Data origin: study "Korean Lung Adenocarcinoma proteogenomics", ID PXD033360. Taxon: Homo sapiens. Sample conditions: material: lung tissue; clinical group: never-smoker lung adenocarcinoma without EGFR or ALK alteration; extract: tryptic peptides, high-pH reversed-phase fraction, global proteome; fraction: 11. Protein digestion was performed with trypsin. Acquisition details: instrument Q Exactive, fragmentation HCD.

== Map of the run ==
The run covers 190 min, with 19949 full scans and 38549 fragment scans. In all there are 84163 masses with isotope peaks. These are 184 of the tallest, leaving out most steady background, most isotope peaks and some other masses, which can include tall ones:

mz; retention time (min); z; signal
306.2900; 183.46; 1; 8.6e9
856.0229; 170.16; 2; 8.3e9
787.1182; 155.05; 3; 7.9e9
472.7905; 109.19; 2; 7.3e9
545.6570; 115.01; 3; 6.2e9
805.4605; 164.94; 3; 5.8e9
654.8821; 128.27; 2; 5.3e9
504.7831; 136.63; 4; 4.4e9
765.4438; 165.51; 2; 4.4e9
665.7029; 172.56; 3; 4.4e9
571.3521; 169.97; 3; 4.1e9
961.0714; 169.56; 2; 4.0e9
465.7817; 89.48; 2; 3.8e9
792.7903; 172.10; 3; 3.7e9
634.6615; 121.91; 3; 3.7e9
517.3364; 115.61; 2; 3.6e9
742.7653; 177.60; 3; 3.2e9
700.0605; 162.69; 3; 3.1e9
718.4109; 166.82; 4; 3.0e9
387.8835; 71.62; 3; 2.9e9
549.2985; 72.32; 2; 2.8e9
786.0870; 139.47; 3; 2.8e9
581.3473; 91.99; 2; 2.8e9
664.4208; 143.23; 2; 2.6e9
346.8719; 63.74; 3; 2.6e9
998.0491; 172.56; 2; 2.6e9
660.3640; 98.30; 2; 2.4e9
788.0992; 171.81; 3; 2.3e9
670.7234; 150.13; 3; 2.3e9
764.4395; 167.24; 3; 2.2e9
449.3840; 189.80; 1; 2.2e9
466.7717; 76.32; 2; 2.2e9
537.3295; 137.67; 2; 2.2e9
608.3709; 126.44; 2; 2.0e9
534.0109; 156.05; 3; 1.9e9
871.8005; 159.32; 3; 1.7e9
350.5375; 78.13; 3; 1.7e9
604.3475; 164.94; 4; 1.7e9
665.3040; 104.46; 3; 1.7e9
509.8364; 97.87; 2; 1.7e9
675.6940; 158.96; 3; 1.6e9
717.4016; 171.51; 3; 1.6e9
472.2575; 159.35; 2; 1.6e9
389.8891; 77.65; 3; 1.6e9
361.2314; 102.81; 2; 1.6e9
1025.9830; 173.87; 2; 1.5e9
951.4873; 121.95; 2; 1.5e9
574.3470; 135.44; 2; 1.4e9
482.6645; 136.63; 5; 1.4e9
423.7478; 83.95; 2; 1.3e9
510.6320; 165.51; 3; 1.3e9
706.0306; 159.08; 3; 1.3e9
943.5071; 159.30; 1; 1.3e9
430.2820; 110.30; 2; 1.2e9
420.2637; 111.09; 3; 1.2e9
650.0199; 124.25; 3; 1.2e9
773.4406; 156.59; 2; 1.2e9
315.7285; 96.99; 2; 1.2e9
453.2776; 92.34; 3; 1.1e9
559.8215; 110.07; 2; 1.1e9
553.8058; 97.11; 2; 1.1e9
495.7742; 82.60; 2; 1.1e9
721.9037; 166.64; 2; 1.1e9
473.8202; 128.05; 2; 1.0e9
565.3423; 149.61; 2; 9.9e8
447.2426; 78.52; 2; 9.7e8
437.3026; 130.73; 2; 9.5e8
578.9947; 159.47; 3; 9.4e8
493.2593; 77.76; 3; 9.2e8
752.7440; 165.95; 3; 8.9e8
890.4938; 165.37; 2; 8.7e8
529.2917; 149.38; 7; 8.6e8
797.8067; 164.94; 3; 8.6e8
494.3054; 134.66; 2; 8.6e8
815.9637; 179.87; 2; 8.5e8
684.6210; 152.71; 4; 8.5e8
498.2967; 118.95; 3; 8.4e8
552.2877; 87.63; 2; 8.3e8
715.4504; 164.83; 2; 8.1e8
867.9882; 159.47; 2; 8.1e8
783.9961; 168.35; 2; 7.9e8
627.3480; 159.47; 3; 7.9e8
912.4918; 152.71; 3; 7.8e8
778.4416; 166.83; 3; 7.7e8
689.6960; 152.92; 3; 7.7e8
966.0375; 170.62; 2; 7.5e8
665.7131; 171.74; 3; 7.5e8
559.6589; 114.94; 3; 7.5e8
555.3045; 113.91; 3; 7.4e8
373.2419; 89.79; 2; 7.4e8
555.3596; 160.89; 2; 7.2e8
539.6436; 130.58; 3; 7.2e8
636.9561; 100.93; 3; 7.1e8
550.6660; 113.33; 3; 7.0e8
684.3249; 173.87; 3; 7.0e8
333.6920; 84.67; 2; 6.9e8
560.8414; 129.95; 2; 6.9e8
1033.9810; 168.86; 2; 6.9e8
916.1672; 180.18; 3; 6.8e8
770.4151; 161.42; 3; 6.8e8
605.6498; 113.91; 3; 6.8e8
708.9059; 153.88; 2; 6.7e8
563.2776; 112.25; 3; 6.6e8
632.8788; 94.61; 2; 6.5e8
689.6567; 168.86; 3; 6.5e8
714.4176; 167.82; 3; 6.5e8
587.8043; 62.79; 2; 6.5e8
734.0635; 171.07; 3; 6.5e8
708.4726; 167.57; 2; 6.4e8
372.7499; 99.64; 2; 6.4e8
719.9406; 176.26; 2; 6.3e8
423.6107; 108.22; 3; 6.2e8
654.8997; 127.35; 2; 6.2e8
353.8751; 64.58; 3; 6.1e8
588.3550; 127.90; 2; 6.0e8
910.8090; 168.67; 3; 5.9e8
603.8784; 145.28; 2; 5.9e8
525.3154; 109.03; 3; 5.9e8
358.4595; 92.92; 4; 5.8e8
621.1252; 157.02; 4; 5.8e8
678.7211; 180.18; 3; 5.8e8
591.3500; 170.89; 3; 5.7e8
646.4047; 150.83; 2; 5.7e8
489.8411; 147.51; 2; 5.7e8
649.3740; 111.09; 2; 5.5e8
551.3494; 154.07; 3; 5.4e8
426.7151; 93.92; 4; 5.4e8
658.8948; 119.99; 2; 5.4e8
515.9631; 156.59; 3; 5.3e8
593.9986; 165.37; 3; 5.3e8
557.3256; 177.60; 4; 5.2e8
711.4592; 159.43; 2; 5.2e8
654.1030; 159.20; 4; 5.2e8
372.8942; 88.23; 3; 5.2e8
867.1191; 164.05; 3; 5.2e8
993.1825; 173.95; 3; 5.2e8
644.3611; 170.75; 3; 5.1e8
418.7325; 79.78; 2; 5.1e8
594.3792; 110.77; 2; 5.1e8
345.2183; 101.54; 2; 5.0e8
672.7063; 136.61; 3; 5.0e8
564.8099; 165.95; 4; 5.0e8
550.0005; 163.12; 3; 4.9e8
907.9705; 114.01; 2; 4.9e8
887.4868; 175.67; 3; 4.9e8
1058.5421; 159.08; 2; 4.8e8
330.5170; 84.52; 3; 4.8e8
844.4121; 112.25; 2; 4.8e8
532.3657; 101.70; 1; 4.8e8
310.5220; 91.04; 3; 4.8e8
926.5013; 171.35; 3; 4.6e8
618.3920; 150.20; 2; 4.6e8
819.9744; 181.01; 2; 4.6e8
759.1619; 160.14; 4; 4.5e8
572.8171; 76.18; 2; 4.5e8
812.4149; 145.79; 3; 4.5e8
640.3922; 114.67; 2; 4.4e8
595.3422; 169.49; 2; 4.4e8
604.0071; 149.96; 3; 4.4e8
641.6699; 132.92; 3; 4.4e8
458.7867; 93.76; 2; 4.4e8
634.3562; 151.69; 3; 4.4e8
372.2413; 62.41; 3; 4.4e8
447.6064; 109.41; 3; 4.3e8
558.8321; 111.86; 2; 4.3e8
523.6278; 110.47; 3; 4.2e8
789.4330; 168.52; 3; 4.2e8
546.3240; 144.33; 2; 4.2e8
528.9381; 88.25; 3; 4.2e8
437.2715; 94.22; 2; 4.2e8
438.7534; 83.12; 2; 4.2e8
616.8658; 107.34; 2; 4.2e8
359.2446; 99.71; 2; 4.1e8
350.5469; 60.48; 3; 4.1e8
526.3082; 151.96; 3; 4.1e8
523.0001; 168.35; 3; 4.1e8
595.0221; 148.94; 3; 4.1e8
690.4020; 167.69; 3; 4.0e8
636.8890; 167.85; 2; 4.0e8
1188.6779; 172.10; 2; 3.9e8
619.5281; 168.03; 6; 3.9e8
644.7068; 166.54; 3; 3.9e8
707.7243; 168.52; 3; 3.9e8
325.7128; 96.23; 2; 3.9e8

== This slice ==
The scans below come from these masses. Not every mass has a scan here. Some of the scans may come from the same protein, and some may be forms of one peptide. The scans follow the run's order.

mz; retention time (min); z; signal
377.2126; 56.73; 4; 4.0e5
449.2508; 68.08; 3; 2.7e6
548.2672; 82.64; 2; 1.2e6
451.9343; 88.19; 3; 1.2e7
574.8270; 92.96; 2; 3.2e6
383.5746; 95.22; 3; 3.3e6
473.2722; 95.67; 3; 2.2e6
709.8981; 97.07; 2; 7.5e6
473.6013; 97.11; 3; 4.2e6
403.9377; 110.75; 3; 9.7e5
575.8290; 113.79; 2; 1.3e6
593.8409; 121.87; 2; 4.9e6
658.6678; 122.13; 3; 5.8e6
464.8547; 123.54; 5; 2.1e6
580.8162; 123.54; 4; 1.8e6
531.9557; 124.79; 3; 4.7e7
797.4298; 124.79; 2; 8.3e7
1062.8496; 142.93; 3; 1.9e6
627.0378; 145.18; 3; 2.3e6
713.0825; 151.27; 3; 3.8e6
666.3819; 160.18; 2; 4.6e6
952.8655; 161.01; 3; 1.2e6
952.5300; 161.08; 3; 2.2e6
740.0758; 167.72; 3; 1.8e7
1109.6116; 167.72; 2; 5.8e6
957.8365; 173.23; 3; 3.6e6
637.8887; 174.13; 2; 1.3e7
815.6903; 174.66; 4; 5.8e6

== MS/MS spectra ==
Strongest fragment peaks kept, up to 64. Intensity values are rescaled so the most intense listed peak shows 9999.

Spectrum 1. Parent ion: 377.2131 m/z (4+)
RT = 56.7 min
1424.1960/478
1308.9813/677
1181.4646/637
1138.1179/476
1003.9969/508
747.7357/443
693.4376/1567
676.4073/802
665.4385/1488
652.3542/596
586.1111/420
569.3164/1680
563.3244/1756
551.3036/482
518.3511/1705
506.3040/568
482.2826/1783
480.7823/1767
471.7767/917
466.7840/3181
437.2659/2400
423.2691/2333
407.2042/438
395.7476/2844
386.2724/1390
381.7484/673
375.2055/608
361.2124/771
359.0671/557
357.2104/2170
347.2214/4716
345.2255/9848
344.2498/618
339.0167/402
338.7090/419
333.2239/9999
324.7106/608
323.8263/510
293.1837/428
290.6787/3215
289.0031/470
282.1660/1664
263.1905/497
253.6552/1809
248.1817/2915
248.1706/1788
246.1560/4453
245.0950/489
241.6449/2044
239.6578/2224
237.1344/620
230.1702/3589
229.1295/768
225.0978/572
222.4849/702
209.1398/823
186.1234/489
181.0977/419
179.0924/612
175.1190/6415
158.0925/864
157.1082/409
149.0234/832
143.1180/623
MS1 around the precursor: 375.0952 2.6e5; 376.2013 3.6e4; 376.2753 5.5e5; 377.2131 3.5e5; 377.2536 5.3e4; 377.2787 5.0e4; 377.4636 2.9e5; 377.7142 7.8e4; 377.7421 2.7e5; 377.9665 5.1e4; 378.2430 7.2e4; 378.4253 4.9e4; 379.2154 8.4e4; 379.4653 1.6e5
ID: [TMT6plex]-RHGIPM[Oxidation]SHVAR 99%
Annotation: 157.1082 is y1-18, 158.0925 is y1-17, 175.1190 is y1, 209.1398 is internal HV-28, 225.0978 is internal SH, 229.1295 is y2-17, 230.1702 is cleaved tag, 237.1344 is internal HV, 241.6449 is y4^2, 245.0950 is internal PM[Oxidation], 246.1560 is y2, 253.6552 is b2-17^2, 282.1660 is b3-17^2, 290.6787 is b3^2, 338.7090 is b4-17^2, 345.2255 is y3, 347.2214 is b4^2, 361.2124 is p-64^4, 375.2055 is y7-64^2, 386.2724 is b1, 395.7476 is b5^2, 407.2042 is y7^2, 482.2826 is y4, 506.3040 is b2-17, 551.3036 is y5-18, 563.3244 is b3-17, 569.3164 is y5, 652.3542 is y6-64, 665.4385 is a4, 676.4073 is b4-17, 693.4376 is b4

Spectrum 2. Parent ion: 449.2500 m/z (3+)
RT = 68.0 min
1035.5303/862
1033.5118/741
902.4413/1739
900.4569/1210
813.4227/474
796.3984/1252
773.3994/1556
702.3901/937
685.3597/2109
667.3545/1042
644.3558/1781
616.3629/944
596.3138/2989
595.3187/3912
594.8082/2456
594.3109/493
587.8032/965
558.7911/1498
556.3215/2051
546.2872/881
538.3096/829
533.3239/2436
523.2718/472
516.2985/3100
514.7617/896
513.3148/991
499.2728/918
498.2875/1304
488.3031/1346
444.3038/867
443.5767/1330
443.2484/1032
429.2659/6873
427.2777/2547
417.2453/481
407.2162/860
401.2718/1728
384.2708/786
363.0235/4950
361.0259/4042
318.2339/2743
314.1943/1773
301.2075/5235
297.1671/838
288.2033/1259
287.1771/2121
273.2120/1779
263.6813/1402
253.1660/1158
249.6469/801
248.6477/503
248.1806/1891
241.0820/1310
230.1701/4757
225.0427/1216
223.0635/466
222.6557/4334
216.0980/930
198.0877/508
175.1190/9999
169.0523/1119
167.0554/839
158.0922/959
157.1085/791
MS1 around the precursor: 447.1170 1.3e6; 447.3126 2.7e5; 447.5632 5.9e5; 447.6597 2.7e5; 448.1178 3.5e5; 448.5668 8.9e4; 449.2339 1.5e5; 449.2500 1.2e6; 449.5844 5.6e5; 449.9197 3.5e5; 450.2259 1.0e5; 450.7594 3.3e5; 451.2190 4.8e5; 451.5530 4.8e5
ID: [TMT6plex]-AQSQEEIRR 99%
Annotation: 157.1085 is y1-18, 158.0922 is y1-17, 175.1190 is y1, 198.0877 is internal QS-18, 216.0980 is internal QS, 222.6557 is y3^2, 230.1701 is cleaved tag, 273.2120 is a1, 287.1771 is y4^2, 301.2075 is b1, 314.1943 is y2-17, 401.2718 is a2, 407.2162 is y6-17^2, 427.2777 is y3-17, 429.2659 is b2, 443.2484 is p-18^3, 443.5767 is p-17^3, 444.3038 is y3, 488.3031 is a3, 498.2875 is b3-18, 499.2728 is b3-17, 514.7617 is y8-17^2, 516.2985 is b3, 523.2718 is y8^2, 556.3215 is y4-17, 616.3629 is a4, 644.3558 is b4, 685.3597 is y5-17, 702.3901 is y5, 773.3994 is b5, 813.4227 is y6-17, 900.4569 is y7-17, 902.4413 is b6

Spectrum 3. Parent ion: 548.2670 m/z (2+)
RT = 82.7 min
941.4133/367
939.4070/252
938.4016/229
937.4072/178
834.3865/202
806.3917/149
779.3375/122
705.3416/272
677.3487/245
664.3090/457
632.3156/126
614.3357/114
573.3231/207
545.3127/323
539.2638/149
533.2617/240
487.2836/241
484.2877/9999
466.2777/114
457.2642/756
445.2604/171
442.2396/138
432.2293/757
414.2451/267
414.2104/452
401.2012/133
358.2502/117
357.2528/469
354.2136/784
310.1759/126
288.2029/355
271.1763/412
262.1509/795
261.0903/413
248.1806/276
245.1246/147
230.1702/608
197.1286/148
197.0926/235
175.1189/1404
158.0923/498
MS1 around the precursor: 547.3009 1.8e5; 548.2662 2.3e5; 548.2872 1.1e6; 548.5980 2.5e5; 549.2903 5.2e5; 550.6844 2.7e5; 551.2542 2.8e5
ID: [TMT6plex]-SDLC[Carbamidomethyl]ESR 99%
Annotation: 158.0923 is y1-17, 175.1189 is y1, 230.1702 is cleaved tag, 245.1246 is y2-17, 262.1509 is y2, 432.2293 is b2, 539.2638 is p-18^2, 545.3127 is b3, 664.3090 is y5, 677.3487 is a4, 705.3416 is b4, 779.3375 is y6, 806.3917 is a5, 834.3865 is b5

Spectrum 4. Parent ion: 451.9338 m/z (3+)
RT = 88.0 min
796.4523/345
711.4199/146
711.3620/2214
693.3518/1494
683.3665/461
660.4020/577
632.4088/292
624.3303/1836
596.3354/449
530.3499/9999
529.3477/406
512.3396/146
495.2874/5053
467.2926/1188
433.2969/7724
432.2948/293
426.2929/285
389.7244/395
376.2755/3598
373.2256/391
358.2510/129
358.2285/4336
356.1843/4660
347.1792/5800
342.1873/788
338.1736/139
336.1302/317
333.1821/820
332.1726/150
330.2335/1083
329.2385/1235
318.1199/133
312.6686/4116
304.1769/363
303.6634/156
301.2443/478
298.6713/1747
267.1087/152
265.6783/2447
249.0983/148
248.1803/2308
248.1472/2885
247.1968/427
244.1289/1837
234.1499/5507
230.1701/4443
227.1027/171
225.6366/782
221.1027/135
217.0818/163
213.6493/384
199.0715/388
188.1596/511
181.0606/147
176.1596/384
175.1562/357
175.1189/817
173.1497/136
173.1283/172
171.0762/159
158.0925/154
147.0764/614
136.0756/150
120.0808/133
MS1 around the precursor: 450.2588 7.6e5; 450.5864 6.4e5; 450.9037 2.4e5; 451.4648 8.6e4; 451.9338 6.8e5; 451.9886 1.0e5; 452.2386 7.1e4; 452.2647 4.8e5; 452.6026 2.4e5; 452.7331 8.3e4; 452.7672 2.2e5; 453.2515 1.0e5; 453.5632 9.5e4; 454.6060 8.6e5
ID: [TMT6plex]-QHESIPGK[TMT6plex] 99%
Annotation: 199.0715 is internal ES-18, 217.0818 is internal ES, 230.1701 is cleaved tag, 248.1472 is b2^2, 249.0983 is internal HE-18, 265.6783 is y3^2, 267.1087 is internal HE, 303.6634 is b3-18^2, 312.6686 is b3^2, 330.2335 is a1, 347.1792 is b4-18^2, 356.1843 is b4^2, 358.2285 is b1, 376.2755 is y1, 433.2969 is y2, 467.2926 is a2, 495.2874 is b2, 512.3396 is y3-18, 530.3499 is y3, 596.3354 is a3, 624.3303 is b3, 683.3665 is a4, 693.3518 is b4-18, 711.3620 is b4

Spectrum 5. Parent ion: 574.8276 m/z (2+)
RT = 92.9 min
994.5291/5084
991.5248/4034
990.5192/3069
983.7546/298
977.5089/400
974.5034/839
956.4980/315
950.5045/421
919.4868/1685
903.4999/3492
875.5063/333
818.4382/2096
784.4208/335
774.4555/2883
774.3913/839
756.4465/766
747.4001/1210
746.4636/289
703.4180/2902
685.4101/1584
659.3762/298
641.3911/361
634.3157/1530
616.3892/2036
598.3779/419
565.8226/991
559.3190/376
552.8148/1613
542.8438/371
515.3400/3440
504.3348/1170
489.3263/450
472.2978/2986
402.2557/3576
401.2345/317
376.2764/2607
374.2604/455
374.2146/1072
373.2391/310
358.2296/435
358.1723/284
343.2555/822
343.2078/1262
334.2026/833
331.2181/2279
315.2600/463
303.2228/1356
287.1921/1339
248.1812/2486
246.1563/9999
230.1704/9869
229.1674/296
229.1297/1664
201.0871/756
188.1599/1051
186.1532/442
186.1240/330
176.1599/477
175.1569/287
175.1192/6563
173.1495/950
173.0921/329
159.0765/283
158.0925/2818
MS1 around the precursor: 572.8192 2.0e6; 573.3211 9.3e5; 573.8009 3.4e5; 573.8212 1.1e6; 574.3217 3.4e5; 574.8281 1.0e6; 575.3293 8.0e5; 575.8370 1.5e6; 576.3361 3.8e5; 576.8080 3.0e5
ID: [TMT6plex]-TALTSAEAR 99%
Annotation: 158.0925 is y1-17, 159.0765 is internal SA, 173.0921 is internal AE-28, 175.1192 is y1, 201.0871 is internal AE, 229.1297 is y2-17, 230.1704 is cleaved tag, 246.1563 is y2, 303.2228 is a1, 331.2181 is b1, 358.1723 is y3-17, 374.2604 is a2, 402.2557 is b2, 515.3400 is b3, 565.8226 is p-18^2, 598.3779 is b4-18, 616.3892 is b4, 634.3157 is y6, 685.4101 is b5-18, 703.4180 is b5, 746.4636 is a6, 747.4001 is y7, 756.4465 is b6-18, 774.4555 is b6, 818.4382 is y8, 875.5063 is a7, 903.4999 is b7

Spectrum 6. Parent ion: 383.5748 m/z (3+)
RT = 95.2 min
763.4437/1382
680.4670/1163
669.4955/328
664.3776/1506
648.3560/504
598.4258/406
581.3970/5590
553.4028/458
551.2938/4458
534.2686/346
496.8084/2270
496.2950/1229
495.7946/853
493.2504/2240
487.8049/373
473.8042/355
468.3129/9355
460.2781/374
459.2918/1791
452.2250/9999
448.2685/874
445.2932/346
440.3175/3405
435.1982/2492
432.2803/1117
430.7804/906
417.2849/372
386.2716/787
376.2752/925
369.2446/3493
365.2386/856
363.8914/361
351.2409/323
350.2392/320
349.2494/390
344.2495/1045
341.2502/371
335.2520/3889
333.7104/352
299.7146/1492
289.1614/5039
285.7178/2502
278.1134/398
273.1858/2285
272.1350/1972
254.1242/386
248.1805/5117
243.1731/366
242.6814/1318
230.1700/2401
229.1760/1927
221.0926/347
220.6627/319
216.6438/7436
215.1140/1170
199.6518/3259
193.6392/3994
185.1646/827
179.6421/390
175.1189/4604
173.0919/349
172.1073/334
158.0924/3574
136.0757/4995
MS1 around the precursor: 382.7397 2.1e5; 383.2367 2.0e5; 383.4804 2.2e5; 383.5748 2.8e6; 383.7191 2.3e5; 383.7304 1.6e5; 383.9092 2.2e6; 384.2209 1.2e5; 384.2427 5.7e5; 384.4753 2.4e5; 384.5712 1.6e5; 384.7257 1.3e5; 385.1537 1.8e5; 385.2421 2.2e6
ID: [TMT6plex]-RVLVYGGR 99%
Annotation: 136.0757 is immonium Y, 158.0924 is y1-17, 175.1189 is y1, 193.6392 is b1^2, 215.1140 is y2-17, 221.0926 is internal YG, 230.1700 is cleaved tag, 243.1731 is b2^2, 272.1350 is y3-17, 278.1134 is internal YGG, 289.1614 is y3, 299.7146 is b3^2, 349.2494 is b4^2, 386.2716 is b1, 430.7804 is b5^2, 435.1982 is y4-17, 452.2250 is y4, 459.2918 is b6^2, 468.3129 is b2-17, 487.8049 is b7^2, 534.2686 is y5-17, 551.2938 is y5, 581.3970 is b3-17, 598.4258 is b3, 664.3776 is y6, 680.4670 is b4-17, 763.4437 is y7

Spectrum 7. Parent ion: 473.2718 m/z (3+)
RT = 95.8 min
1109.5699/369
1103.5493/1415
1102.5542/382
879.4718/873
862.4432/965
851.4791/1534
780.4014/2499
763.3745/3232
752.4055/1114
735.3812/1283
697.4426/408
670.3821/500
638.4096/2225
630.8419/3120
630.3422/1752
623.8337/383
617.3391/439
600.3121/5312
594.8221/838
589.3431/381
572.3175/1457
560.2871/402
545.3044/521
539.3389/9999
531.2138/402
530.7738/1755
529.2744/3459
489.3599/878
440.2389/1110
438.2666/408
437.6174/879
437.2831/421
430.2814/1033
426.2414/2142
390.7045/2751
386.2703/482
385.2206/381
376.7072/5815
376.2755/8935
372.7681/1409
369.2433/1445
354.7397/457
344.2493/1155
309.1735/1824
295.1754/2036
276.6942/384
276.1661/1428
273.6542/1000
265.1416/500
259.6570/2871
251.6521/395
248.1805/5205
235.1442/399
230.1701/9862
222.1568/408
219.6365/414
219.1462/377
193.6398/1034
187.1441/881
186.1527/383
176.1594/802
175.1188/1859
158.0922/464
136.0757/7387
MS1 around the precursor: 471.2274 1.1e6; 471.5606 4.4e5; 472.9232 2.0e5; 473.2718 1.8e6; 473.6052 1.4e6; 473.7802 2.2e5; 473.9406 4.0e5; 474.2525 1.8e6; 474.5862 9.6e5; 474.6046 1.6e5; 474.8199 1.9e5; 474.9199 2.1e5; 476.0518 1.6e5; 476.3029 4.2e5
ID: [TMT6plex]-RC[Carbamidomethyl]AYVYK[TMT6plex] 99%
Annotation: 136.0757 is immonium Y, 193.6398 is b1^2, 230.1701 is cleaved tag, 265.1416 is b2-17^2, 273.6542 is b2^2, 309.1735 is b3^2, 376.2755 is y1, 386.2703 is b1, 390.7045 is b4^2, 440.2389 is b5^2, 529.2744 is b2-17, 539.3389 is y2, 589.3431 is a3, 600.3121 is b3-17, 617.3391 is b3, 638.4096 is y3, 752.4055 is a4, 763.3745 is b4-17, 780.4014 is b4, 851.4791 is a5, 862.4432 is b5-17, 879.4718 is b5

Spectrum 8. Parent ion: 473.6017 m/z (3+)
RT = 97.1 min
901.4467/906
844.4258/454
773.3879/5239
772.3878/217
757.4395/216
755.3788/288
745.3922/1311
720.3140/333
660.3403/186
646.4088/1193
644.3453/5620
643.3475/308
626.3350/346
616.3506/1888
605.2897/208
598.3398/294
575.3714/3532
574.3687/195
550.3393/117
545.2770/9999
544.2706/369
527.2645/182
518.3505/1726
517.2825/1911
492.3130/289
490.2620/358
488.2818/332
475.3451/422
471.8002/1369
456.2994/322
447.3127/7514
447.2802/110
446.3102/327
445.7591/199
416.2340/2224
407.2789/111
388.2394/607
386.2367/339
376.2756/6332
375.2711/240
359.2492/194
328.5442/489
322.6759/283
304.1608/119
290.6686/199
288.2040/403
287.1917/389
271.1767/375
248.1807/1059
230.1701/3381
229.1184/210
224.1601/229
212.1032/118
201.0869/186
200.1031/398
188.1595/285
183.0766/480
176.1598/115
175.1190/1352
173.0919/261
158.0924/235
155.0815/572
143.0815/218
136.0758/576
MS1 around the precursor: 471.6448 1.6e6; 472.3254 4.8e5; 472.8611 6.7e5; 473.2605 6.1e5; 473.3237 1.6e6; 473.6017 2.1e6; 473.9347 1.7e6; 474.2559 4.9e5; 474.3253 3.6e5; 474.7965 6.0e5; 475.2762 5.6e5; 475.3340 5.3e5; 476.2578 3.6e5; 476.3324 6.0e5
ID: [TMT6plex]-GEEVEAGAAK[TMT6plex] 99%
Annotation: 143.0815 is internal AA, 173.0919 is internal EA-28, 183.0766 is internal EA-18, 200.1031 is internal AGA, 201.0869 is internal EA, 224.1601 is y2^2, 229.1184 is internal EV, 230.1701 is cleaved tag, 287.1917 is b1, 359.2492 is y1-17, 376.2756 is y1, 388.2394 is a2, 416.2340 is b2, 447.3127 is y2, 517.2825 is a3, 518.3505 is y3, 527.2645 is b3-18, 545.2770 is b3, 575.3714 is y4, 616.3506 is a4, 626.3350 is b4-18, 644.3453 is b4, 646.4088 is y5, 745.3922 is a5, 755.3788 is b5-18, 757.4395 is y6-18, 773.3879 is b5, 844.4258 is b6, 901.4467 is b7

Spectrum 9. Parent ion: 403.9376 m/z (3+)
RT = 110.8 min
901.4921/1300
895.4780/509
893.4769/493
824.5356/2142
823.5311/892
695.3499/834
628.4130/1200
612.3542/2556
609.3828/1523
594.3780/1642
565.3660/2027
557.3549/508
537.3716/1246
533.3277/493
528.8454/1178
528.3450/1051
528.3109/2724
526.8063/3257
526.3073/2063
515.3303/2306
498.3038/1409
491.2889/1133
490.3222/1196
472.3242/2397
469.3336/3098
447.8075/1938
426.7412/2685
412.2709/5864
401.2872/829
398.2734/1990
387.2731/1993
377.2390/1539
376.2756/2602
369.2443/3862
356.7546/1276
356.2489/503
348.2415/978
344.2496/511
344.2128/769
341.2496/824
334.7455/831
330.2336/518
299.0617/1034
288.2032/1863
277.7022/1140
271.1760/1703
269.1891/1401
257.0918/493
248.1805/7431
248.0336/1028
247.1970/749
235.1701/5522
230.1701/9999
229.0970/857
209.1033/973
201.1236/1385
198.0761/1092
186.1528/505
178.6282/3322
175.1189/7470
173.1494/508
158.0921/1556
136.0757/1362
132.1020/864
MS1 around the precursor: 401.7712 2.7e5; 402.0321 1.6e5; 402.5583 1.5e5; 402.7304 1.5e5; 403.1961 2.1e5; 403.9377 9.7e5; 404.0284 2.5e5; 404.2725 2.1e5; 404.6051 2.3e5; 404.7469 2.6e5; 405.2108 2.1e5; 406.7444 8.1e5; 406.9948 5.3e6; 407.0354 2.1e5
ID: [TMT6plex]-RPVLQVLR 99%
Annotation: 158.0921 is y1-17, 175.1189 is y1, 230.1701 is cleaved tag, 271.1760 is y2-17, 288.2032 is y2, 348.2415 is b4^2, 387.2731 is y3, 412.2709 is b5^2, 498.3038 is y4-17, 515.3303 is y4, 565.3660 is b3-17, 628.4130 is y5, 823.5311 is b5, 824.5356 is y7

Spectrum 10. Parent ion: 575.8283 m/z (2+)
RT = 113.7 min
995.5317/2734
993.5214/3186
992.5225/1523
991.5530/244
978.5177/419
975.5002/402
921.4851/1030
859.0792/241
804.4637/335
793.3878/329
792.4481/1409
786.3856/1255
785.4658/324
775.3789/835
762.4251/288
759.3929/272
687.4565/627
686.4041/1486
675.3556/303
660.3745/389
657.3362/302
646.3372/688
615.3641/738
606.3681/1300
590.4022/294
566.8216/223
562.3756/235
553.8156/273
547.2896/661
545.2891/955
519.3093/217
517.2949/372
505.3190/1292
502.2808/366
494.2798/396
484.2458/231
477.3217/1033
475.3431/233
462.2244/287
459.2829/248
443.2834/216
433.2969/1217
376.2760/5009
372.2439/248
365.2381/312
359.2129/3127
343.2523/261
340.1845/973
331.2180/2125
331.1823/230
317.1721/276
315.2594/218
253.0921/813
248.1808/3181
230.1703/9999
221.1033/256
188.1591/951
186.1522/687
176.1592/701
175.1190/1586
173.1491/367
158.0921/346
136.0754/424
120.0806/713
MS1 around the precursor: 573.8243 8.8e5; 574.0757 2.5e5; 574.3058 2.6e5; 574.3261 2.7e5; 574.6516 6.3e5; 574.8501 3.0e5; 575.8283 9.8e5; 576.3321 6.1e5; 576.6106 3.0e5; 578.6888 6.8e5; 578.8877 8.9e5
ID: unassigned

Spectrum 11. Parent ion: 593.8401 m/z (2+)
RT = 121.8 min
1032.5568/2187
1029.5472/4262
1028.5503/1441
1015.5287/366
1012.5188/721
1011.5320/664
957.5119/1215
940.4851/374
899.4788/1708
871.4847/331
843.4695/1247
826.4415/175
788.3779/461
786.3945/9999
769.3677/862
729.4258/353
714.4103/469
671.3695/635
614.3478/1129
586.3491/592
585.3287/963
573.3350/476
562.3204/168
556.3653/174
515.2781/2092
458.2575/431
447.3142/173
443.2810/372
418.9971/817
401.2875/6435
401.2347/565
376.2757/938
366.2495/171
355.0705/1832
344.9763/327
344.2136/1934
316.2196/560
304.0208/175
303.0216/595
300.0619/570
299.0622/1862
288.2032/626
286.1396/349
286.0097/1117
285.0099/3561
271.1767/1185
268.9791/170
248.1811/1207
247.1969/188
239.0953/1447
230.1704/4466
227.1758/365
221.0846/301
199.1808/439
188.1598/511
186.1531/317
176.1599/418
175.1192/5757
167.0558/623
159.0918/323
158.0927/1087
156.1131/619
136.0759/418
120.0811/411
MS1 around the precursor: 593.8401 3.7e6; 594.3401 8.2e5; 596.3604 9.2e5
ID: [TMT6plex]-NGGGVGDILR 99%
Annotation: 158.0927 is y1-17, 175.1192 is y1, 199.1808 is internal IL-28, 227.1758 is internal IL, 230.1704 is cleaved tag, 271.1767 is y2-17, 286.1396 is internal GDI, 288.2032 is y2, 316.2196 is a1, 344.2136 is b1, 401.2347 is b2, 401.2875 is y3, 458.2575 is b3, 515.2781 is b4, 573.3350 is y5, 585.3287 is p-17^2, 586.3491 is a5, 614.3478 is b5, 671.3695 is b6, 729.4258 is y7, 769.3677 is b7-17, 786.3945 is b7, 826.4415 is y9-17, 843.4695 is y9, 871.4847 is a8, 899.4788 is b8

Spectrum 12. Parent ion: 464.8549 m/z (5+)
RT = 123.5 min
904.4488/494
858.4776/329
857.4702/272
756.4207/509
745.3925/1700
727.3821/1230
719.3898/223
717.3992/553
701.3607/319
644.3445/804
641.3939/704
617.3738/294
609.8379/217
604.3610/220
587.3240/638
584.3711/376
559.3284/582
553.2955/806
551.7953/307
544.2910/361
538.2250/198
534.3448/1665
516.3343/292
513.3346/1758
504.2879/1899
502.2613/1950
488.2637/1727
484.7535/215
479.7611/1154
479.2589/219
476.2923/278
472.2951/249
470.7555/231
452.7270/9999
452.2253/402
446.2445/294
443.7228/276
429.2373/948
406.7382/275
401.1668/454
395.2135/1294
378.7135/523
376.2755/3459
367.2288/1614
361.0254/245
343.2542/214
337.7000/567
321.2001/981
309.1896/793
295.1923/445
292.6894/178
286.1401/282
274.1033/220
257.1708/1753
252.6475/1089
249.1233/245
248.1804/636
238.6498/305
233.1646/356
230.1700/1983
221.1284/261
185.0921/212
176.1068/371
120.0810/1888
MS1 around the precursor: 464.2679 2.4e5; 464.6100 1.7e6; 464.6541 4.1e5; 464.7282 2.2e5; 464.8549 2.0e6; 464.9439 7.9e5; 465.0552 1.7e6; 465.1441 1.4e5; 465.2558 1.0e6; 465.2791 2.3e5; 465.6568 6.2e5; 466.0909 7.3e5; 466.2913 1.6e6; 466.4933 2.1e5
ID: [TMT6plex]-HHLGDDVVLFTTDGAHK[TMT6plex] 99%
Annotation: 120.0810 is immonium F, 221.1284 is internal FT-28, 230.1700 is cleaved tag, 249.1233 is internal FT, 252.6475 is b2^2, 257.1708 is y2^2, 274.1033 is internal TDG, 286.1401 is internal LGD, 292.6894 is y3^2, 309.1896 is b3^2, 321.2001 is y4^2, 337.7000 is b4^2, 367.2288 is b1, 376.2755 is y1, 378.7135 is y5^2, 395.2135 is b5^2, 401.1668 is internal LGDD, 429.2373 is y6^2, 443.7228 is b6-18^2, 452.7270 is b6^2, 470.7555 is y7-18^2, 476.2923 is a2, 479.7611 is y7^2, 502.2613 is b7^2, 504.2879 is b2, 513.3346 is y2, 544.2910 is y8-18^2, 551.7953 is b8^2, 553.2955 is y8^2, 584.3711 is y3, 609.8379 is y9^2, 617.3738 is b3, 641.3939 is y4, 756.4207 is y5, 857.4702 is y6, 904.4488 is b6

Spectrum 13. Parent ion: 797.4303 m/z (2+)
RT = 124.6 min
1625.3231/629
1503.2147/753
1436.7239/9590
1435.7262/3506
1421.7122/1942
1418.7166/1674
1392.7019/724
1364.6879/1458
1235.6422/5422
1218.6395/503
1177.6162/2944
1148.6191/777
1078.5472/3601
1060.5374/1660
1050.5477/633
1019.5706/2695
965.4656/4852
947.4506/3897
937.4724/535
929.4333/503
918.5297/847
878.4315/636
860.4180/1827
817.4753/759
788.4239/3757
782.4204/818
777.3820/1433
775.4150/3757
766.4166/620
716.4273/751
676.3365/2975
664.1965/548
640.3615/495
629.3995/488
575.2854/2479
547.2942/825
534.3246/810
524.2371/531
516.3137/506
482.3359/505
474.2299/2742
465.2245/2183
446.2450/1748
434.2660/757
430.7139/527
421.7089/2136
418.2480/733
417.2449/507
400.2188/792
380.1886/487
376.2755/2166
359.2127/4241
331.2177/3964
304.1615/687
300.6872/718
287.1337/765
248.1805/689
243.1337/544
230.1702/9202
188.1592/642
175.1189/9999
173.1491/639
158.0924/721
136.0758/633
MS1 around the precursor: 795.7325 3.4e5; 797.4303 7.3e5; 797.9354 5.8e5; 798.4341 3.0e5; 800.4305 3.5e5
ID: [TMT6plex]-ESETTTSLVLER 99%
Annotation: 158.0924 is y1-17, 175.1189 is y1, 230.1702 is cleaved tag, 243.1337 is internal LE, 287.1337 is y2-17, 304.1615 is y2, 331.2177 is a1, 359.2127 is b1, 400.2188 is y3-17, 417.2449 is y3, 418.2480 is a2, 446.2450 is b2, 516.3137 is y4, 547.2942 is a3, 575.2854 is b3, 629.3995 is y5, 676.3365 is b4, 716.4273 is y6, 777.3820 is b5, 788.4239 is p-18^2, 817.4753 is y7, 860.4180 is b6-18, 878.4315 is b6, 918.5297 is y8, 937.4724 is a7, 947.4506 is b7-18, 965.4656 is b7, 1019.5706 is y9, 1050.5477 is a8, 1060.5374 is b8-18, 1078.5472 is b8, 1148.6191 is y10, 1177.6162 is b9, 1235.6422 is y11

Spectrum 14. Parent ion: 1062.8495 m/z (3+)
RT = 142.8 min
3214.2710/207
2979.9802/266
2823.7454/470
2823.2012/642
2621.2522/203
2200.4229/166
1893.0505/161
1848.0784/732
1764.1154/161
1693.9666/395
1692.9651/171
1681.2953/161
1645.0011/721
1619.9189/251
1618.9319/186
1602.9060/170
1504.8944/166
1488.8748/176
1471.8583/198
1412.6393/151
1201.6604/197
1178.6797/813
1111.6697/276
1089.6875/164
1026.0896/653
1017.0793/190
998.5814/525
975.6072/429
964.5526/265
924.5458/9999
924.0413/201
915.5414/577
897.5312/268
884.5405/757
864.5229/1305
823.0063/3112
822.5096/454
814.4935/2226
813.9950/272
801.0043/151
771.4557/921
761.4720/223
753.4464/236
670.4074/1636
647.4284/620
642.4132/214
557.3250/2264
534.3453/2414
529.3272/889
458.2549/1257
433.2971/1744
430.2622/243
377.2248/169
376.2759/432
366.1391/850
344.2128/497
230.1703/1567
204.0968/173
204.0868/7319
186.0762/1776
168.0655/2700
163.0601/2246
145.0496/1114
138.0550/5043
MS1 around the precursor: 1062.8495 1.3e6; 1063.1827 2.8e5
ID: [TMT6plex]-NNVITLN[Glycan:HexNAc2Hex7]ITGK[TMT6plex] as its M+1 isotope 90%
Annotation: 138.0550 is oxonium HexNAc fragment, 168.0655 is oxonium HexNAc-2H2O, 186.0762 is oxonium HexNAc-H2O, 204.0868 is oxonium HexNAc, 230.1703 is cleaved tag, 344.2128 is b1, 366.1391 is oxonium HexHexNAc, 376.2759 is y1, 430.2622 is a2, 433.2971 is y2, 458.2549 is b2, 529.3272 is a3, 534.3453 is y3, 557.3250 is b3, 642.4132 is a4, 647.4284 is y4, 670.4074 is b4, 753.4464 is b5-18, 761.4720 is y5, 771.4557 is b5, 823.0063 is Y0^2, 884.5405 is b6, 924.5458 is Y1^2, 975.6072 is y7, 998.5814 is b7, 1026.0896 is Y2^2, 1111.6697 is b8, 1645.0011 is Y0, 1848.0784 is Y1

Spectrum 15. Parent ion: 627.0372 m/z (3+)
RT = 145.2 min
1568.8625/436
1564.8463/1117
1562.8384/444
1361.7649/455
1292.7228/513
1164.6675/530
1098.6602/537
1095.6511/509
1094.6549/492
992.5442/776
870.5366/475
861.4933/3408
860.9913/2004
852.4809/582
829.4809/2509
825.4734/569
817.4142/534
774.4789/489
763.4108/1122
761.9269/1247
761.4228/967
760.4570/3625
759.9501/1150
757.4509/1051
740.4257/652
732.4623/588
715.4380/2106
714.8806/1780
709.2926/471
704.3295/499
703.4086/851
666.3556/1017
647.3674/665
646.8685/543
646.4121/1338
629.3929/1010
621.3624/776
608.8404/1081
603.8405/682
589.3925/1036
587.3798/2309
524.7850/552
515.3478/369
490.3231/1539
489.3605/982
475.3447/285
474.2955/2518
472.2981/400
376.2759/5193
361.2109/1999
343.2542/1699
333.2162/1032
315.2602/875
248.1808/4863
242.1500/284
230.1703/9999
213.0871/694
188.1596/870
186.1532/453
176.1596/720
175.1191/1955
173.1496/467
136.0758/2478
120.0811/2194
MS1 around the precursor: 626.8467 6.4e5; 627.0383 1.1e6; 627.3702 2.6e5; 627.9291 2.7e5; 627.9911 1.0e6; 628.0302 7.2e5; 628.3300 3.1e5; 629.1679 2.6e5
ID: [TMT6plex]-MLLQNYLQNRK[TMT6plex] 99%
Annotation: 136.0758 is immonium Y, 230.1703 is cleaved tag, 333.2162 is a1, 361.2109 is b1, 376.2759 is y1, 474.2955 is b2, 515.3478 is y2-17, 587.3798 is b3, 621.3624 is p-17^3, 629.3929 is y3-17, 646.8685 is y8^2, 647.3674 is y8^2 isotope, 703.4086 is y9^2, 715.4380 is b4, 757.4509 is y4-17, 759.9501 is y10^2, 774.4789 is y4, 829.4809 is b5, 870.5366 is y5-17, 992.5442 is b6, 1164.6675 is y7, 1292.7228 is y8

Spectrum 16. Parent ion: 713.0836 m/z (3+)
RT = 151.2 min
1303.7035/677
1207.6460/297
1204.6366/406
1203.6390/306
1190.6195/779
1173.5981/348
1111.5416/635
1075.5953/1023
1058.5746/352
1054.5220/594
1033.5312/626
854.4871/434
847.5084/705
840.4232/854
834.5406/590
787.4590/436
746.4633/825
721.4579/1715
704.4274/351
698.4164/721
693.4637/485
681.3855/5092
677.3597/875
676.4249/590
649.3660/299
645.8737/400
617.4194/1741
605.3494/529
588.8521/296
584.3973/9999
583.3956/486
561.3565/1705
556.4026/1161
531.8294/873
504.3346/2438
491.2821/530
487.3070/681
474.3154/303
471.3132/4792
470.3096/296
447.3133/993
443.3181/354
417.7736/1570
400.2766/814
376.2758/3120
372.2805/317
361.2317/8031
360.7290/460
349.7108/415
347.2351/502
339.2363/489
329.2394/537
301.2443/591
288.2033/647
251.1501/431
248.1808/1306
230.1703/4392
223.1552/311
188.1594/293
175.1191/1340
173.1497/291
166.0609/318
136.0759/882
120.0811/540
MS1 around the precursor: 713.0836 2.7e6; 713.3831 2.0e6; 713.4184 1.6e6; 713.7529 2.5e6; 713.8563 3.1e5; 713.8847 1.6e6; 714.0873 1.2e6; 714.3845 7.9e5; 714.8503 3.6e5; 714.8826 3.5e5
ID: [TMT6plex]-GLAIHLLDGGNTEIQK[TMT6plex] 99%
Annotation: 223.1552 is internal IH-28, 230.1703 is cleaved tag, 251.1501 is internal IH, 361.2317 is b5^2, 372.2805 is a2, 376.2758 is y1, 400.2766 is b2, 417.7736 is b6^2, 443.3181 is a3, 471.3132 is b3, 474.3154 is b7^2, 487.3070 is y2-17, 504.3346 is y2, 531.8294 is b8^2, 556.4026 is a4, 584.3973 is b4, 588.8521 is b10^2, 617.4194 is y3, 645.8737 is b11^2, 693.4637 is a5, 721.4579 is b5, 746.4633 is y4, 834.5406 is b6, 847.5084 is y5, 1058.5746 is y8-17, 1075.5953 is y8, 1173.5981 is y9-17, 1190.6195 is y9, 1303.7035 is y10

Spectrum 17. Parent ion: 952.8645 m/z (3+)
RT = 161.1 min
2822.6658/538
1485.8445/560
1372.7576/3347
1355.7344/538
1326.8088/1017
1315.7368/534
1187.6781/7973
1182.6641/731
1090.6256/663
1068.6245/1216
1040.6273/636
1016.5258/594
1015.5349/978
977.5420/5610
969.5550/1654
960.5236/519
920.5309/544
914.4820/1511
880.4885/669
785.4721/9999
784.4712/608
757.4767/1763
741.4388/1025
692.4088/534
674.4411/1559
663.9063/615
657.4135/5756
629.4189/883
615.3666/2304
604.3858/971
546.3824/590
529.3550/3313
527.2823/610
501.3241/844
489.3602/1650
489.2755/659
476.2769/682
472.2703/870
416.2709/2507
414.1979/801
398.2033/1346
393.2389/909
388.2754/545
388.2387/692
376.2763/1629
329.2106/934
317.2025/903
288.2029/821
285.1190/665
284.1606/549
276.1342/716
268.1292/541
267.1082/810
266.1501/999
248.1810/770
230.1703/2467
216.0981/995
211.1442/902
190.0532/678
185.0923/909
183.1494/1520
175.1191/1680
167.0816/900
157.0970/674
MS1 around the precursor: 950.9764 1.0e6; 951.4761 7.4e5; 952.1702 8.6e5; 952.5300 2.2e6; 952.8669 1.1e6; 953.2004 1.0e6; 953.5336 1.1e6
ID: [TMT6plex]-SVLQQPSVNTSIGQPLPSTQLYLR as its M+1 isotope 99%
Annotation: 157.0970 is internal PS-28, 167.0816 is internal PS-18, 175.1191 is y1, 183.1494 is internal PL-28, 185.0923 is internal PS, 211.1442 is internal PL, 216.0981 is internal NT, 230.1703 is cleaved tag, 266.1501 is internal PSV-18, 284.1606 is internal PSV, 288.2029 is y2, 317.2025 is b1, 388.2754 is a2, 398.2033 is internal PSVN, 414.1979 is internal PSTQ, 416.2709 is b2, 489.2755 is y8^2, 527.2823 is internal PSTQL, 529.3550 is b3, 629.4189 is a4, 657.4135 is b4, 692.4088 is y5, 757.4767 is a5, 785.4721 is b5, 880.4885 is y7, 960.5236 is y8-17, 969.5550 is b7, 977.5420 is y8, 1040.6273 is a8, 1068.6245 is b8, 1090.6256 is y9, 1182.6641 is b9, 1187.6781 is y10, 1315.7368 is y11, 1355.7344 is y12-17, 1372.7576 is y12, 1485.8445 is y13

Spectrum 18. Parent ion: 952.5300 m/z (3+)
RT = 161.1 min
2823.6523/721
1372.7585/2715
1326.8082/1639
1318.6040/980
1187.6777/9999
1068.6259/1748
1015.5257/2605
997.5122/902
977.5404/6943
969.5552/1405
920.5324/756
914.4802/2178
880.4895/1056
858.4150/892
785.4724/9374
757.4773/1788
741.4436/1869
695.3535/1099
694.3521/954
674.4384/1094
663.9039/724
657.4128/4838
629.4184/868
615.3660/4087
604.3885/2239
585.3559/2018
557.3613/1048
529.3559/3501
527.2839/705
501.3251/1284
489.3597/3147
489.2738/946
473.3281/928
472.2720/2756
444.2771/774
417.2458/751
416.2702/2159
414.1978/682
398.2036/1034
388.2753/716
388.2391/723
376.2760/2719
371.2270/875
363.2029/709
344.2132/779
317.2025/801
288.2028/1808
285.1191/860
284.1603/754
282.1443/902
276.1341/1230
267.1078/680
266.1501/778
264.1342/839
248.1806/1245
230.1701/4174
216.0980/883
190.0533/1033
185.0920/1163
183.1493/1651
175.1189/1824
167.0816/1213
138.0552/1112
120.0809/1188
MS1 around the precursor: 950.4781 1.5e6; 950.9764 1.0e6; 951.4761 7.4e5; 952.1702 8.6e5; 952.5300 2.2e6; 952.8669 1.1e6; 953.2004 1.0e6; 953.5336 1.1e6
ID: [TMT6plex]-SVLQQPSVNTSIGQPLPSTQLYLR 99%
Annotation: 167.0816 is internal PS-18, 175.1189 is y1, 185.0920 is internal PS, 216.0980 is internal NT, 230.1701 is cleaved tag, 266.1501 is internal PSV-18, 284.1603 is internal PSV, 288.2028 is y2, 317.2025 is b1, 388.2753 is a2, 398.2036 is internal PSVN, 414.1978 is internal PSTQ, 416.2702 is b2, 489.2738 is y8^2, 527.2839 is internal PSTQL, 529.3559 is b3, 629.4184 is a4, 657.4128 is b4, 757.4773 is a5, 785.4724 is b5, 880.4895 is y7, 969.5552 is b7, 977.5404 is y8, 1068.6259 is b8, 1187.6777 is y10, 1372.7585 is y12

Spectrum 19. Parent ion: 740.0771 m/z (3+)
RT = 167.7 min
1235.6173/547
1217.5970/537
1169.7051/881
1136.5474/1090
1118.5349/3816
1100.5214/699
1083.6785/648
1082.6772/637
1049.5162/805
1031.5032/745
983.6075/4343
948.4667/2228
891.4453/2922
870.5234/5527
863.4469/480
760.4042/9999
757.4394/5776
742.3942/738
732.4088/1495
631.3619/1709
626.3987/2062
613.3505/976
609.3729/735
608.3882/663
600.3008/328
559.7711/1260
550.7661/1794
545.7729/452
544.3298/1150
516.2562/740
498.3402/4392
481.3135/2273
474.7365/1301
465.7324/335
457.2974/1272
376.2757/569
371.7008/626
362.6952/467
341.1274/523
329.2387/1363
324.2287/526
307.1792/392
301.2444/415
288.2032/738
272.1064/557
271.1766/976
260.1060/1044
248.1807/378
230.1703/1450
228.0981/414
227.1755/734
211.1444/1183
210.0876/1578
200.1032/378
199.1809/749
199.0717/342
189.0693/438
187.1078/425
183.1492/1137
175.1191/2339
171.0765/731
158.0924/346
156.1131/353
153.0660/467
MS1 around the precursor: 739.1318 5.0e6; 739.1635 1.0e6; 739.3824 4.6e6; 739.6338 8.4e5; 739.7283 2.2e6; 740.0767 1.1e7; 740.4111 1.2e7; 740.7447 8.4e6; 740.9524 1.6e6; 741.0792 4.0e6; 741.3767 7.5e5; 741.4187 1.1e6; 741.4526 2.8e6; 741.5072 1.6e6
ID: [TMT6plex]-VQSSEMGTSVLIMQPILR 99%
Annotation: 158.0924 is y1-17, 175.1191 is y1, 183.1492 is internal PI-28, 187.1078 is internal SV, 189.0693 is internal MG, 199.1809 is internal LI-28, 211.1444 is internal PI, 227.1755 is internal LI, 230.1703 is cleaved tag, 260.1060 is internal MQ, 271.1766 is y2-17, 288.2032 is y2, 301.2444 is a1, 324.2287 is internal PIL, 329.2387 is b1, 457.2974 is b2, 481.3135 is y4-17, 498.3402 is y4, 544.3298 is b3, 609.3729 is y5-17, 613.3505 is b4-18, 626.3987 is y5, 631.3619 is b4, 732.4088 is a5, 742.3942 is b5-18, 757.4394 is y6, 760.4042 is b5, 863.4469 is a6, 870.5234 is y7, 891.4453 is b6, 948.4667 is b7, 983.6075 is y8, 1031.5032 is b8-18, 1049.5162 is b8, 1082.6772 is y9, 1083.6785 is y9 isotope, 1118.5349 is b9-18, 1136.5474 is b9, 1169.7051 is y10, 1217.5970 is b10-18, 1235.6173 is b10

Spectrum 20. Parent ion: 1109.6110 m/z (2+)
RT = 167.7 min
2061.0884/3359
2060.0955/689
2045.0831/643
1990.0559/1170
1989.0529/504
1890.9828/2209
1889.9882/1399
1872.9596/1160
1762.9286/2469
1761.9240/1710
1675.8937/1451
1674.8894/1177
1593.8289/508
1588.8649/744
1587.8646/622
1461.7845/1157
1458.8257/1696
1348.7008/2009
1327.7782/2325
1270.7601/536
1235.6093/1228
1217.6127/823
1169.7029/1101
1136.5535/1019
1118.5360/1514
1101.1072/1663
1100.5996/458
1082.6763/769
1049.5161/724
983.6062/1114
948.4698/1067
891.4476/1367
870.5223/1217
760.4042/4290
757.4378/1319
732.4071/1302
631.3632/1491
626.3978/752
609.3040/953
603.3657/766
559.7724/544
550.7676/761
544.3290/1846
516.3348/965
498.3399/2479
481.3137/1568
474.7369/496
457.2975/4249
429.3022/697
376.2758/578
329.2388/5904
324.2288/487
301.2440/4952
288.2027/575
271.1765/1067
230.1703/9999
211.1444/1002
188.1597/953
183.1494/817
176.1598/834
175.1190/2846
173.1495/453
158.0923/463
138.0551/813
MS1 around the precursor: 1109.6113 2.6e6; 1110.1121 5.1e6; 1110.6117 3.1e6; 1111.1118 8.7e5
Same neutral mass as scan 19, at another charge and at about the same time. The peaks in common include scan 19's y2, y4, y5, y6, y7, y8, y9 and y10.
ID: [TMT6plex]-VQSSEMGTSVLIMQPILR 99%
Annotation: 158.0923 is y1-17, 175.1190 is y1, 183.1494 is internal PI-28, 211.1444 is internal PI, 230.1703 is cleaved tag, 271.1765 is y2-17, 288.2027 is y2, 301.2440 is a1, 324.2288 is internal PIL, 329.2388 is b1, 429.3022 is a2, 457.2975 is b2, 481.3137 is y4-17, 498.3399 is y4, 516.3348 is a3, 544.3290 is b3, 603.3657 is a4, 626.3978 is y5, 631.3632 is b4, 732.4071 is a5, 757.4378 is y6, 760.4042 is b5, 870.5223 is y7, 891.4476 is b6, 948.4698 is b7, 983.6062 is y8, 1049.5161 is b8, 1082.6763 is y9, 1100.5996 is p-18^2, 1101.1072 is p-17^2, 1118.5360 is b9-18, 1136.5535 is b9, 1169.7029 is y10, 1217.6127 is b10-18, 1235.6093 is b10, 1270.7601 is y11, 1327.7782 is y12, 1348.7008 is b11, 1458.8257 is y13, 1461.7845 is b12, 1587.8646 is y14, 1588.8649 is y14 isotope, 1674.8894 is y15, 1675.8937 is y15 isotope, 1761.9240 is y16, 1762.9286 is y16 isotope, 1872.9596 is y17-17, 1889.9882 is y17, 1890.9828 is y17 isotope

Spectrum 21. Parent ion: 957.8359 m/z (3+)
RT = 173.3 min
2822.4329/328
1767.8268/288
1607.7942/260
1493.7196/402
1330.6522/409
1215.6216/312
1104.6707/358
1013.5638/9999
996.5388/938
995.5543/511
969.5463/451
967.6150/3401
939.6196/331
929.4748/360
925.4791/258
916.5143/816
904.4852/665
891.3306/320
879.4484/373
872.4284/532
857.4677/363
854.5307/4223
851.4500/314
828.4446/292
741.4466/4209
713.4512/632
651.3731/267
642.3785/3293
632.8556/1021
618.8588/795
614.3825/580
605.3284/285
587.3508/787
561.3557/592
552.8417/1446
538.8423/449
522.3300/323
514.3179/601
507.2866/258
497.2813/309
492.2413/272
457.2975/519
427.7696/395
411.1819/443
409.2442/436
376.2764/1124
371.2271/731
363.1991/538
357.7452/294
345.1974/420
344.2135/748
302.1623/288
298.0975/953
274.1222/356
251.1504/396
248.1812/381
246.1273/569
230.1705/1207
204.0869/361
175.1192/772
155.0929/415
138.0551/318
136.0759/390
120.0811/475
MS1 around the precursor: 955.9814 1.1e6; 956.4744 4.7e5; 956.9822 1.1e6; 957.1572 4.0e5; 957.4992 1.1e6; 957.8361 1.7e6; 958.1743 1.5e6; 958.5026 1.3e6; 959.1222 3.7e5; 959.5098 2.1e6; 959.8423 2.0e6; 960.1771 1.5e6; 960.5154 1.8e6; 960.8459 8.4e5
ID: [TMT6plex]-NLGQVLLHC[Carbamidomethyl]LYDSDPPTLLETSR as its M+1 isotope 99%
Annotation: 136.0759 is immonium Y, 175.1192 is y1, 230.1705 is cleaved tag, 246.1273 is internal C[Carbamidomethyl]L-28, 251.1504 is internal LH, 274.1222 is internal C[Carbamidomethyl]L, 298.0975 is internal HC[Carbamidomethyl], 344.2135 is b1, 363.1991 is y3, 409.2442 is internal PPTL, 411.1819 is internal LHC[Carbamidomethyl], 457.2975 is b2, 492.2413 is y4, 507.2866 is y9^2, 514.3179 is b3, 522.3300 is internal PPTLL, 552.8417 is b8^2, 605.3284 is y5, 614.3825 is a4, 632.8556 is b9^2, 642.3785 is b4, 651.3731 is internal PPTLLE, 713.4512 is a5, 741.4466 is b5, 828.4446 is b12^2, 854.5307 is b6, 916.5143 is y8, 929.4748 is b14^2, 939.6196 is a7, 967.6150 is b7, 995.5543 is y9-18, 996.5388 is y9-17, 1013.5638 is y9, 1104.6707 is b8, 1215.6216 is y11, 1330.6522 is y12, 1493.7196 is y13

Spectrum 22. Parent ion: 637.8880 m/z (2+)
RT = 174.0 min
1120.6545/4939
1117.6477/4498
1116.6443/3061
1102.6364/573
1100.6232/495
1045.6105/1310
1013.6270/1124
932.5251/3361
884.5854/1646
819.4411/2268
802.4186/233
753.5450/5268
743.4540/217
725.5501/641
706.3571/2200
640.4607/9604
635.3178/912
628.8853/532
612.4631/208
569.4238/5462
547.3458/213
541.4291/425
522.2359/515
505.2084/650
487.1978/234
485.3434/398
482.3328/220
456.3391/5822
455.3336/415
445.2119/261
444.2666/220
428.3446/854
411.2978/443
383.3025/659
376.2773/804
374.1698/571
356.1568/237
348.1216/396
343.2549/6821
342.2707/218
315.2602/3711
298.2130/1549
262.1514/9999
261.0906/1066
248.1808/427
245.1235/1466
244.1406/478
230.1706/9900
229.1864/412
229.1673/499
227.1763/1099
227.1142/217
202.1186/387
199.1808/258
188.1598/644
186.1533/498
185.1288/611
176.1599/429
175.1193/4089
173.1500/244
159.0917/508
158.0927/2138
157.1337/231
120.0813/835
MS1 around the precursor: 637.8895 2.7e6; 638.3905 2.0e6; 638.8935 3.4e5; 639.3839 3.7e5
ID: [TMT6plex]-LLLALMESR 60%; or [TMT6plex]-LLLAIMESR 40%
Annotation, taking the likeliest candidate: 157.1337 is internal LA-28, 158.0927 is y1-17, 175.1193 is y1, 185.1288 is internal LA, 199.1808 is internal LL-28, 227.1763 is internal LL, 230.1706 is cleaved tag, 244.1406 is y2-18, 245.1235 is y2-17, 261.0906 is internal ME, 262.1514 is y2, 298.2130 is internal LLA, 315.2602 is a1, 343.2549 is b1, 348.1216 is internal MES, 374.1698 is y3-17, 411.2978 is internal LLAL, 428.3446 is a2, 445.2119 is internal ALME, 456.3391 is b2, 505.2084 is y4-17, 522.2359 is y4, 541.4291 is a3, 569.4238 is b3, 612.4631 is a4, 628.8853 is p-18^2, 635.3178 is y5, 640.4607 is b4, 706.3571 is y6, 725.5501 is a5, 753.5450 is b5, 802.4186 is y7-17, 819.4411 is y7, 884.5854 is b6, 932.5251 is y8, 1013.6270 is b7

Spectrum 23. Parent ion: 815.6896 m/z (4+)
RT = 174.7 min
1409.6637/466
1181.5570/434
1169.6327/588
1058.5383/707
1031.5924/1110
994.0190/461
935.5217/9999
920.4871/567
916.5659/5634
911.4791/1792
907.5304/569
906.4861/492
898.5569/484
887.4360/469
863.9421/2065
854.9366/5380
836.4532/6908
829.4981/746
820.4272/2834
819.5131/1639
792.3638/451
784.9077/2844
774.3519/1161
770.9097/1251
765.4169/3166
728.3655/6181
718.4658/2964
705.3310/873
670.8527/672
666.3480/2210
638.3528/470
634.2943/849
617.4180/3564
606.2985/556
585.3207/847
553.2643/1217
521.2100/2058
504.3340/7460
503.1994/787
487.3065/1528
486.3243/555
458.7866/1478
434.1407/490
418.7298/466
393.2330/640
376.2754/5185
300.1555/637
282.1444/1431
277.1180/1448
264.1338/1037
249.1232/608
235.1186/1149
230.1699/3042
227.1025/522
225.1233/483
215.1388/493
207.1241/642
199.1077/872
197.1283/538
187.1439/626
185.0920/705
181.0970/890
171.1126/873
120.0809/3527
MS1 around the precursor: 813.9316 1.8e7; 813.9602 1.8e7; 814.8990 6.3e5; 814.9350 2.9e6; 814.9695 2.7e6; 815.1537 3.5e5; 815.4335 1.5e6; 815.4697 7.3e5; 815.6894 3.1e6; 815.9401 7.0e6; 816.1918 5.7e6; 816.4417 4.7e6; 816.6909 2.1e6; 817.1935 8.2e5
ID: [TMT6plex]-YC[Carbamidomethyl]LVAVPHGNDIASLFELDPTTLQK[TMT6plex] 99%
Annotation: 120.0809 is immonium F, 171.1126 is internal VA, 181.0970 is internal PT-18, 187.1439 is internal TL-28, 197.1283 is internal VP, 199.1077 is internal PT, 207.1241 is internal PH-28, 215.1388 is internal TL, 230.1699 is cleaved tag, 235.1186 is internal PH, 249.1232 is internal FE-28, 277.1180 is internal FE, 300.1555 is internal DIA, 376.2754 is y1, 393.2330 is b1, 458.7866 is y6^2, 486.3243 is y2-18, 487.3065 is y2-17, 504.3340 is y2, 521.2100 is internal PHGND, 553.2643 is b2, 585.3207 is b8^2, 617.4180 is y3, 634.2943 is internal PHGNDI, 638.3528 is a3, 666.3480 is b3, 670.8527 is b10^2, 718.4658 is y4, 728.3655 is b11^2, 765.4169 is b4, 784.9077 is b12^2, 819.5131 is y5, 820.4272 is b13^2, 836.4532 is b5, 854.9366 is b14-18^2, 863.9421 is b14^2, 898.5569 is y6-18, 907.5304 is a6, 911.4791 is b15-18^2, 916.5659 is y6, 920.4871 is b15^2, 935.5217 is b6, 994.0190 is b16^2, 1031.5924 is y7, 1058.5383 is b17^2, 1169.6327 is b8

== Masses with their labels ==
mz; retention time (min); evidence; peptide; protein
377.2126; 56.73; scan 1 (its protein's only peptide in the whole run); [TMT6plex]-RHGIPM[Oxidation]SHVAR; ACP1 (rests on one peptide)
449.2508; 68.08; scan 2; [TMT6plex]-AQSQEEIRR; PCNT
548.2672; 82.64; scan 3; [TMT6plex]-SDLC[Carbamidomethyl]ESR; PCNT
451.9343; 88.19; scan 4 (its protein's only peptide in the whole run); [TMT6plex]-QHESIPGK[TMT6plex]; IMUP (rests on one peptide)
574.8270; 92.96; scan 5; [TMT6plex]-TALTSAEAR; PCNT
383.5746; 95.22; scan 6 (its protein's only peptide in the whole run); [TMT6plex]-RVLVYGGR; QDPR (rests on one peptide)
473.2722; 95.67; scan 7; [TMT6plex]-RC[Carbamidomethyl]AYVYK[TMT6plex]; RPL35A
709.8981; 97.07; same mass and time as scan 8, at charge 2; [TMT6plex]-GEEVEAGAAK[TMT6plex]; ITPR3
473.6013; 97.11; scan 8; [TMT6plex]-GEEVEAGAAK[TMT6plex]; ITPR3
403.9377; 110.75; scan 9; [TMT6plex]-RPVLQVLR; SSBP1
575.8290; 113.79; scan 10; unlabelled; -
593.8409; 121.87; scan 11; [TMT6plex]-NGGGVGDILR; ITPR3
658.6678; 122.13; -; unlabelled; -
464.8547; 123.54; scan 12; [TMT6plex]-HHLGDDVVLFTTDGAHK[TMT6plex]; GLB1
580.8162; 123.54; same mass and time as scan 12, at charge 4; [TMT6plex]-HHLGDDVVLFTTDGAHK[TMT6plex]; GLB1
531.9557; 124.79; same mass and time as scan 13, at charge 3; [TMT6plex]-ESETTTSLVLER; SSBP1
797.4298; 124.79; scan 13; [TMT6plex]-ESETTTSLVLER; SSBP1
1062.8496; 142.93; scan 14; [TMT6plex]-NNVITLN[Glycan:HexNAc2Hex7]ITGK[TMT6plex] as its M+1 isotope; GLB1
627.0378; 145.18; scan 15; [TMT6plex]-MLLQNYLQNRK[TMT6plex]; ITPR3
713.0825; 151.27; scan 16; [TMT6plex]-GLAIHLLDGGNTEIQK[TMT6plex]; ITPR3
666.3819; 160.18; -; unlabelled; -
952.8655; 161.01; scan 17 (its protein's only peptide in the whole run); [TMT6plex]-SVLQQPSVNTSIGQPLPSTQLYLR as its M+1 isotope; ZBTB20 (rests on one peptide)
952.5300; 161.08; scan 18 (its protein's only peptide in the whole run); [TMT6plex]-SVLQQPSVNTSIGQPLPSTQLYLR; ZBTB20 (rests on one peptide)
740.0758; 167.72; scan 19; [TMT6plex]-VQSSEMGTSVLIMQPILR; ITPR3
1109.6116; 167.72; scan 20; [TMT6plex]-VQSSEMGTSVLIMQPILR; ITPR3
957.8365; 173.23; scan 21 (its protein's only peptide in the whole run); [TMT6plex]-NLGQVLLHC[Carbamidomethyl]LYDSDPPTLLETSR as its M+1 isotope; SAAL1 (rests on one peptide)
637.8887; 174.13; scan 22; [TMT6plex]-LLLALMESR (I or L uncertain); ITPR3 (or a close relative)
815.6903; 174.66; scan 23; [TMT6plex]-YC[Carbamidomethyl]LVAVPHGNDIASLFELDPTTLQK[TMT6plex]; ITPR3

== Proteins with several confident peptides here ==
- Scans 2, 3 and 5: 3 peptides of Pericentrin (PCNT, O95613). These scans cover residues 461-469, 2544-2552 and 2611-2617 of its 3336 residues.
- Scans 8, 11, 15, 16, 19, 20, 22 and 23: 7 peptides of Inositol 1,4,5-trisphosphate-gated calcium channel ITPR3 (ITPR3, Q14573). These scans cover residues 352-376, 1136-1145, 1689-1699, 1755-1770, 1858-1875, 1999-2007 and 2472-2481 of its 2671 residues. 1 of the peptides could also come from a close relative.
- Scans 9 and 13: 2 peptides of Single-stranded DNA-binding protein, mitochondrial (SSBP1, Q04837). These scans cover residues 4-11 and 17-28 of its 148 residues.
- Scans 12 and 14: 2 peptides of Beta-galactosidase (GLB1, P16278). These scans cover residues 209-225 and 458-468 of its 677 residues.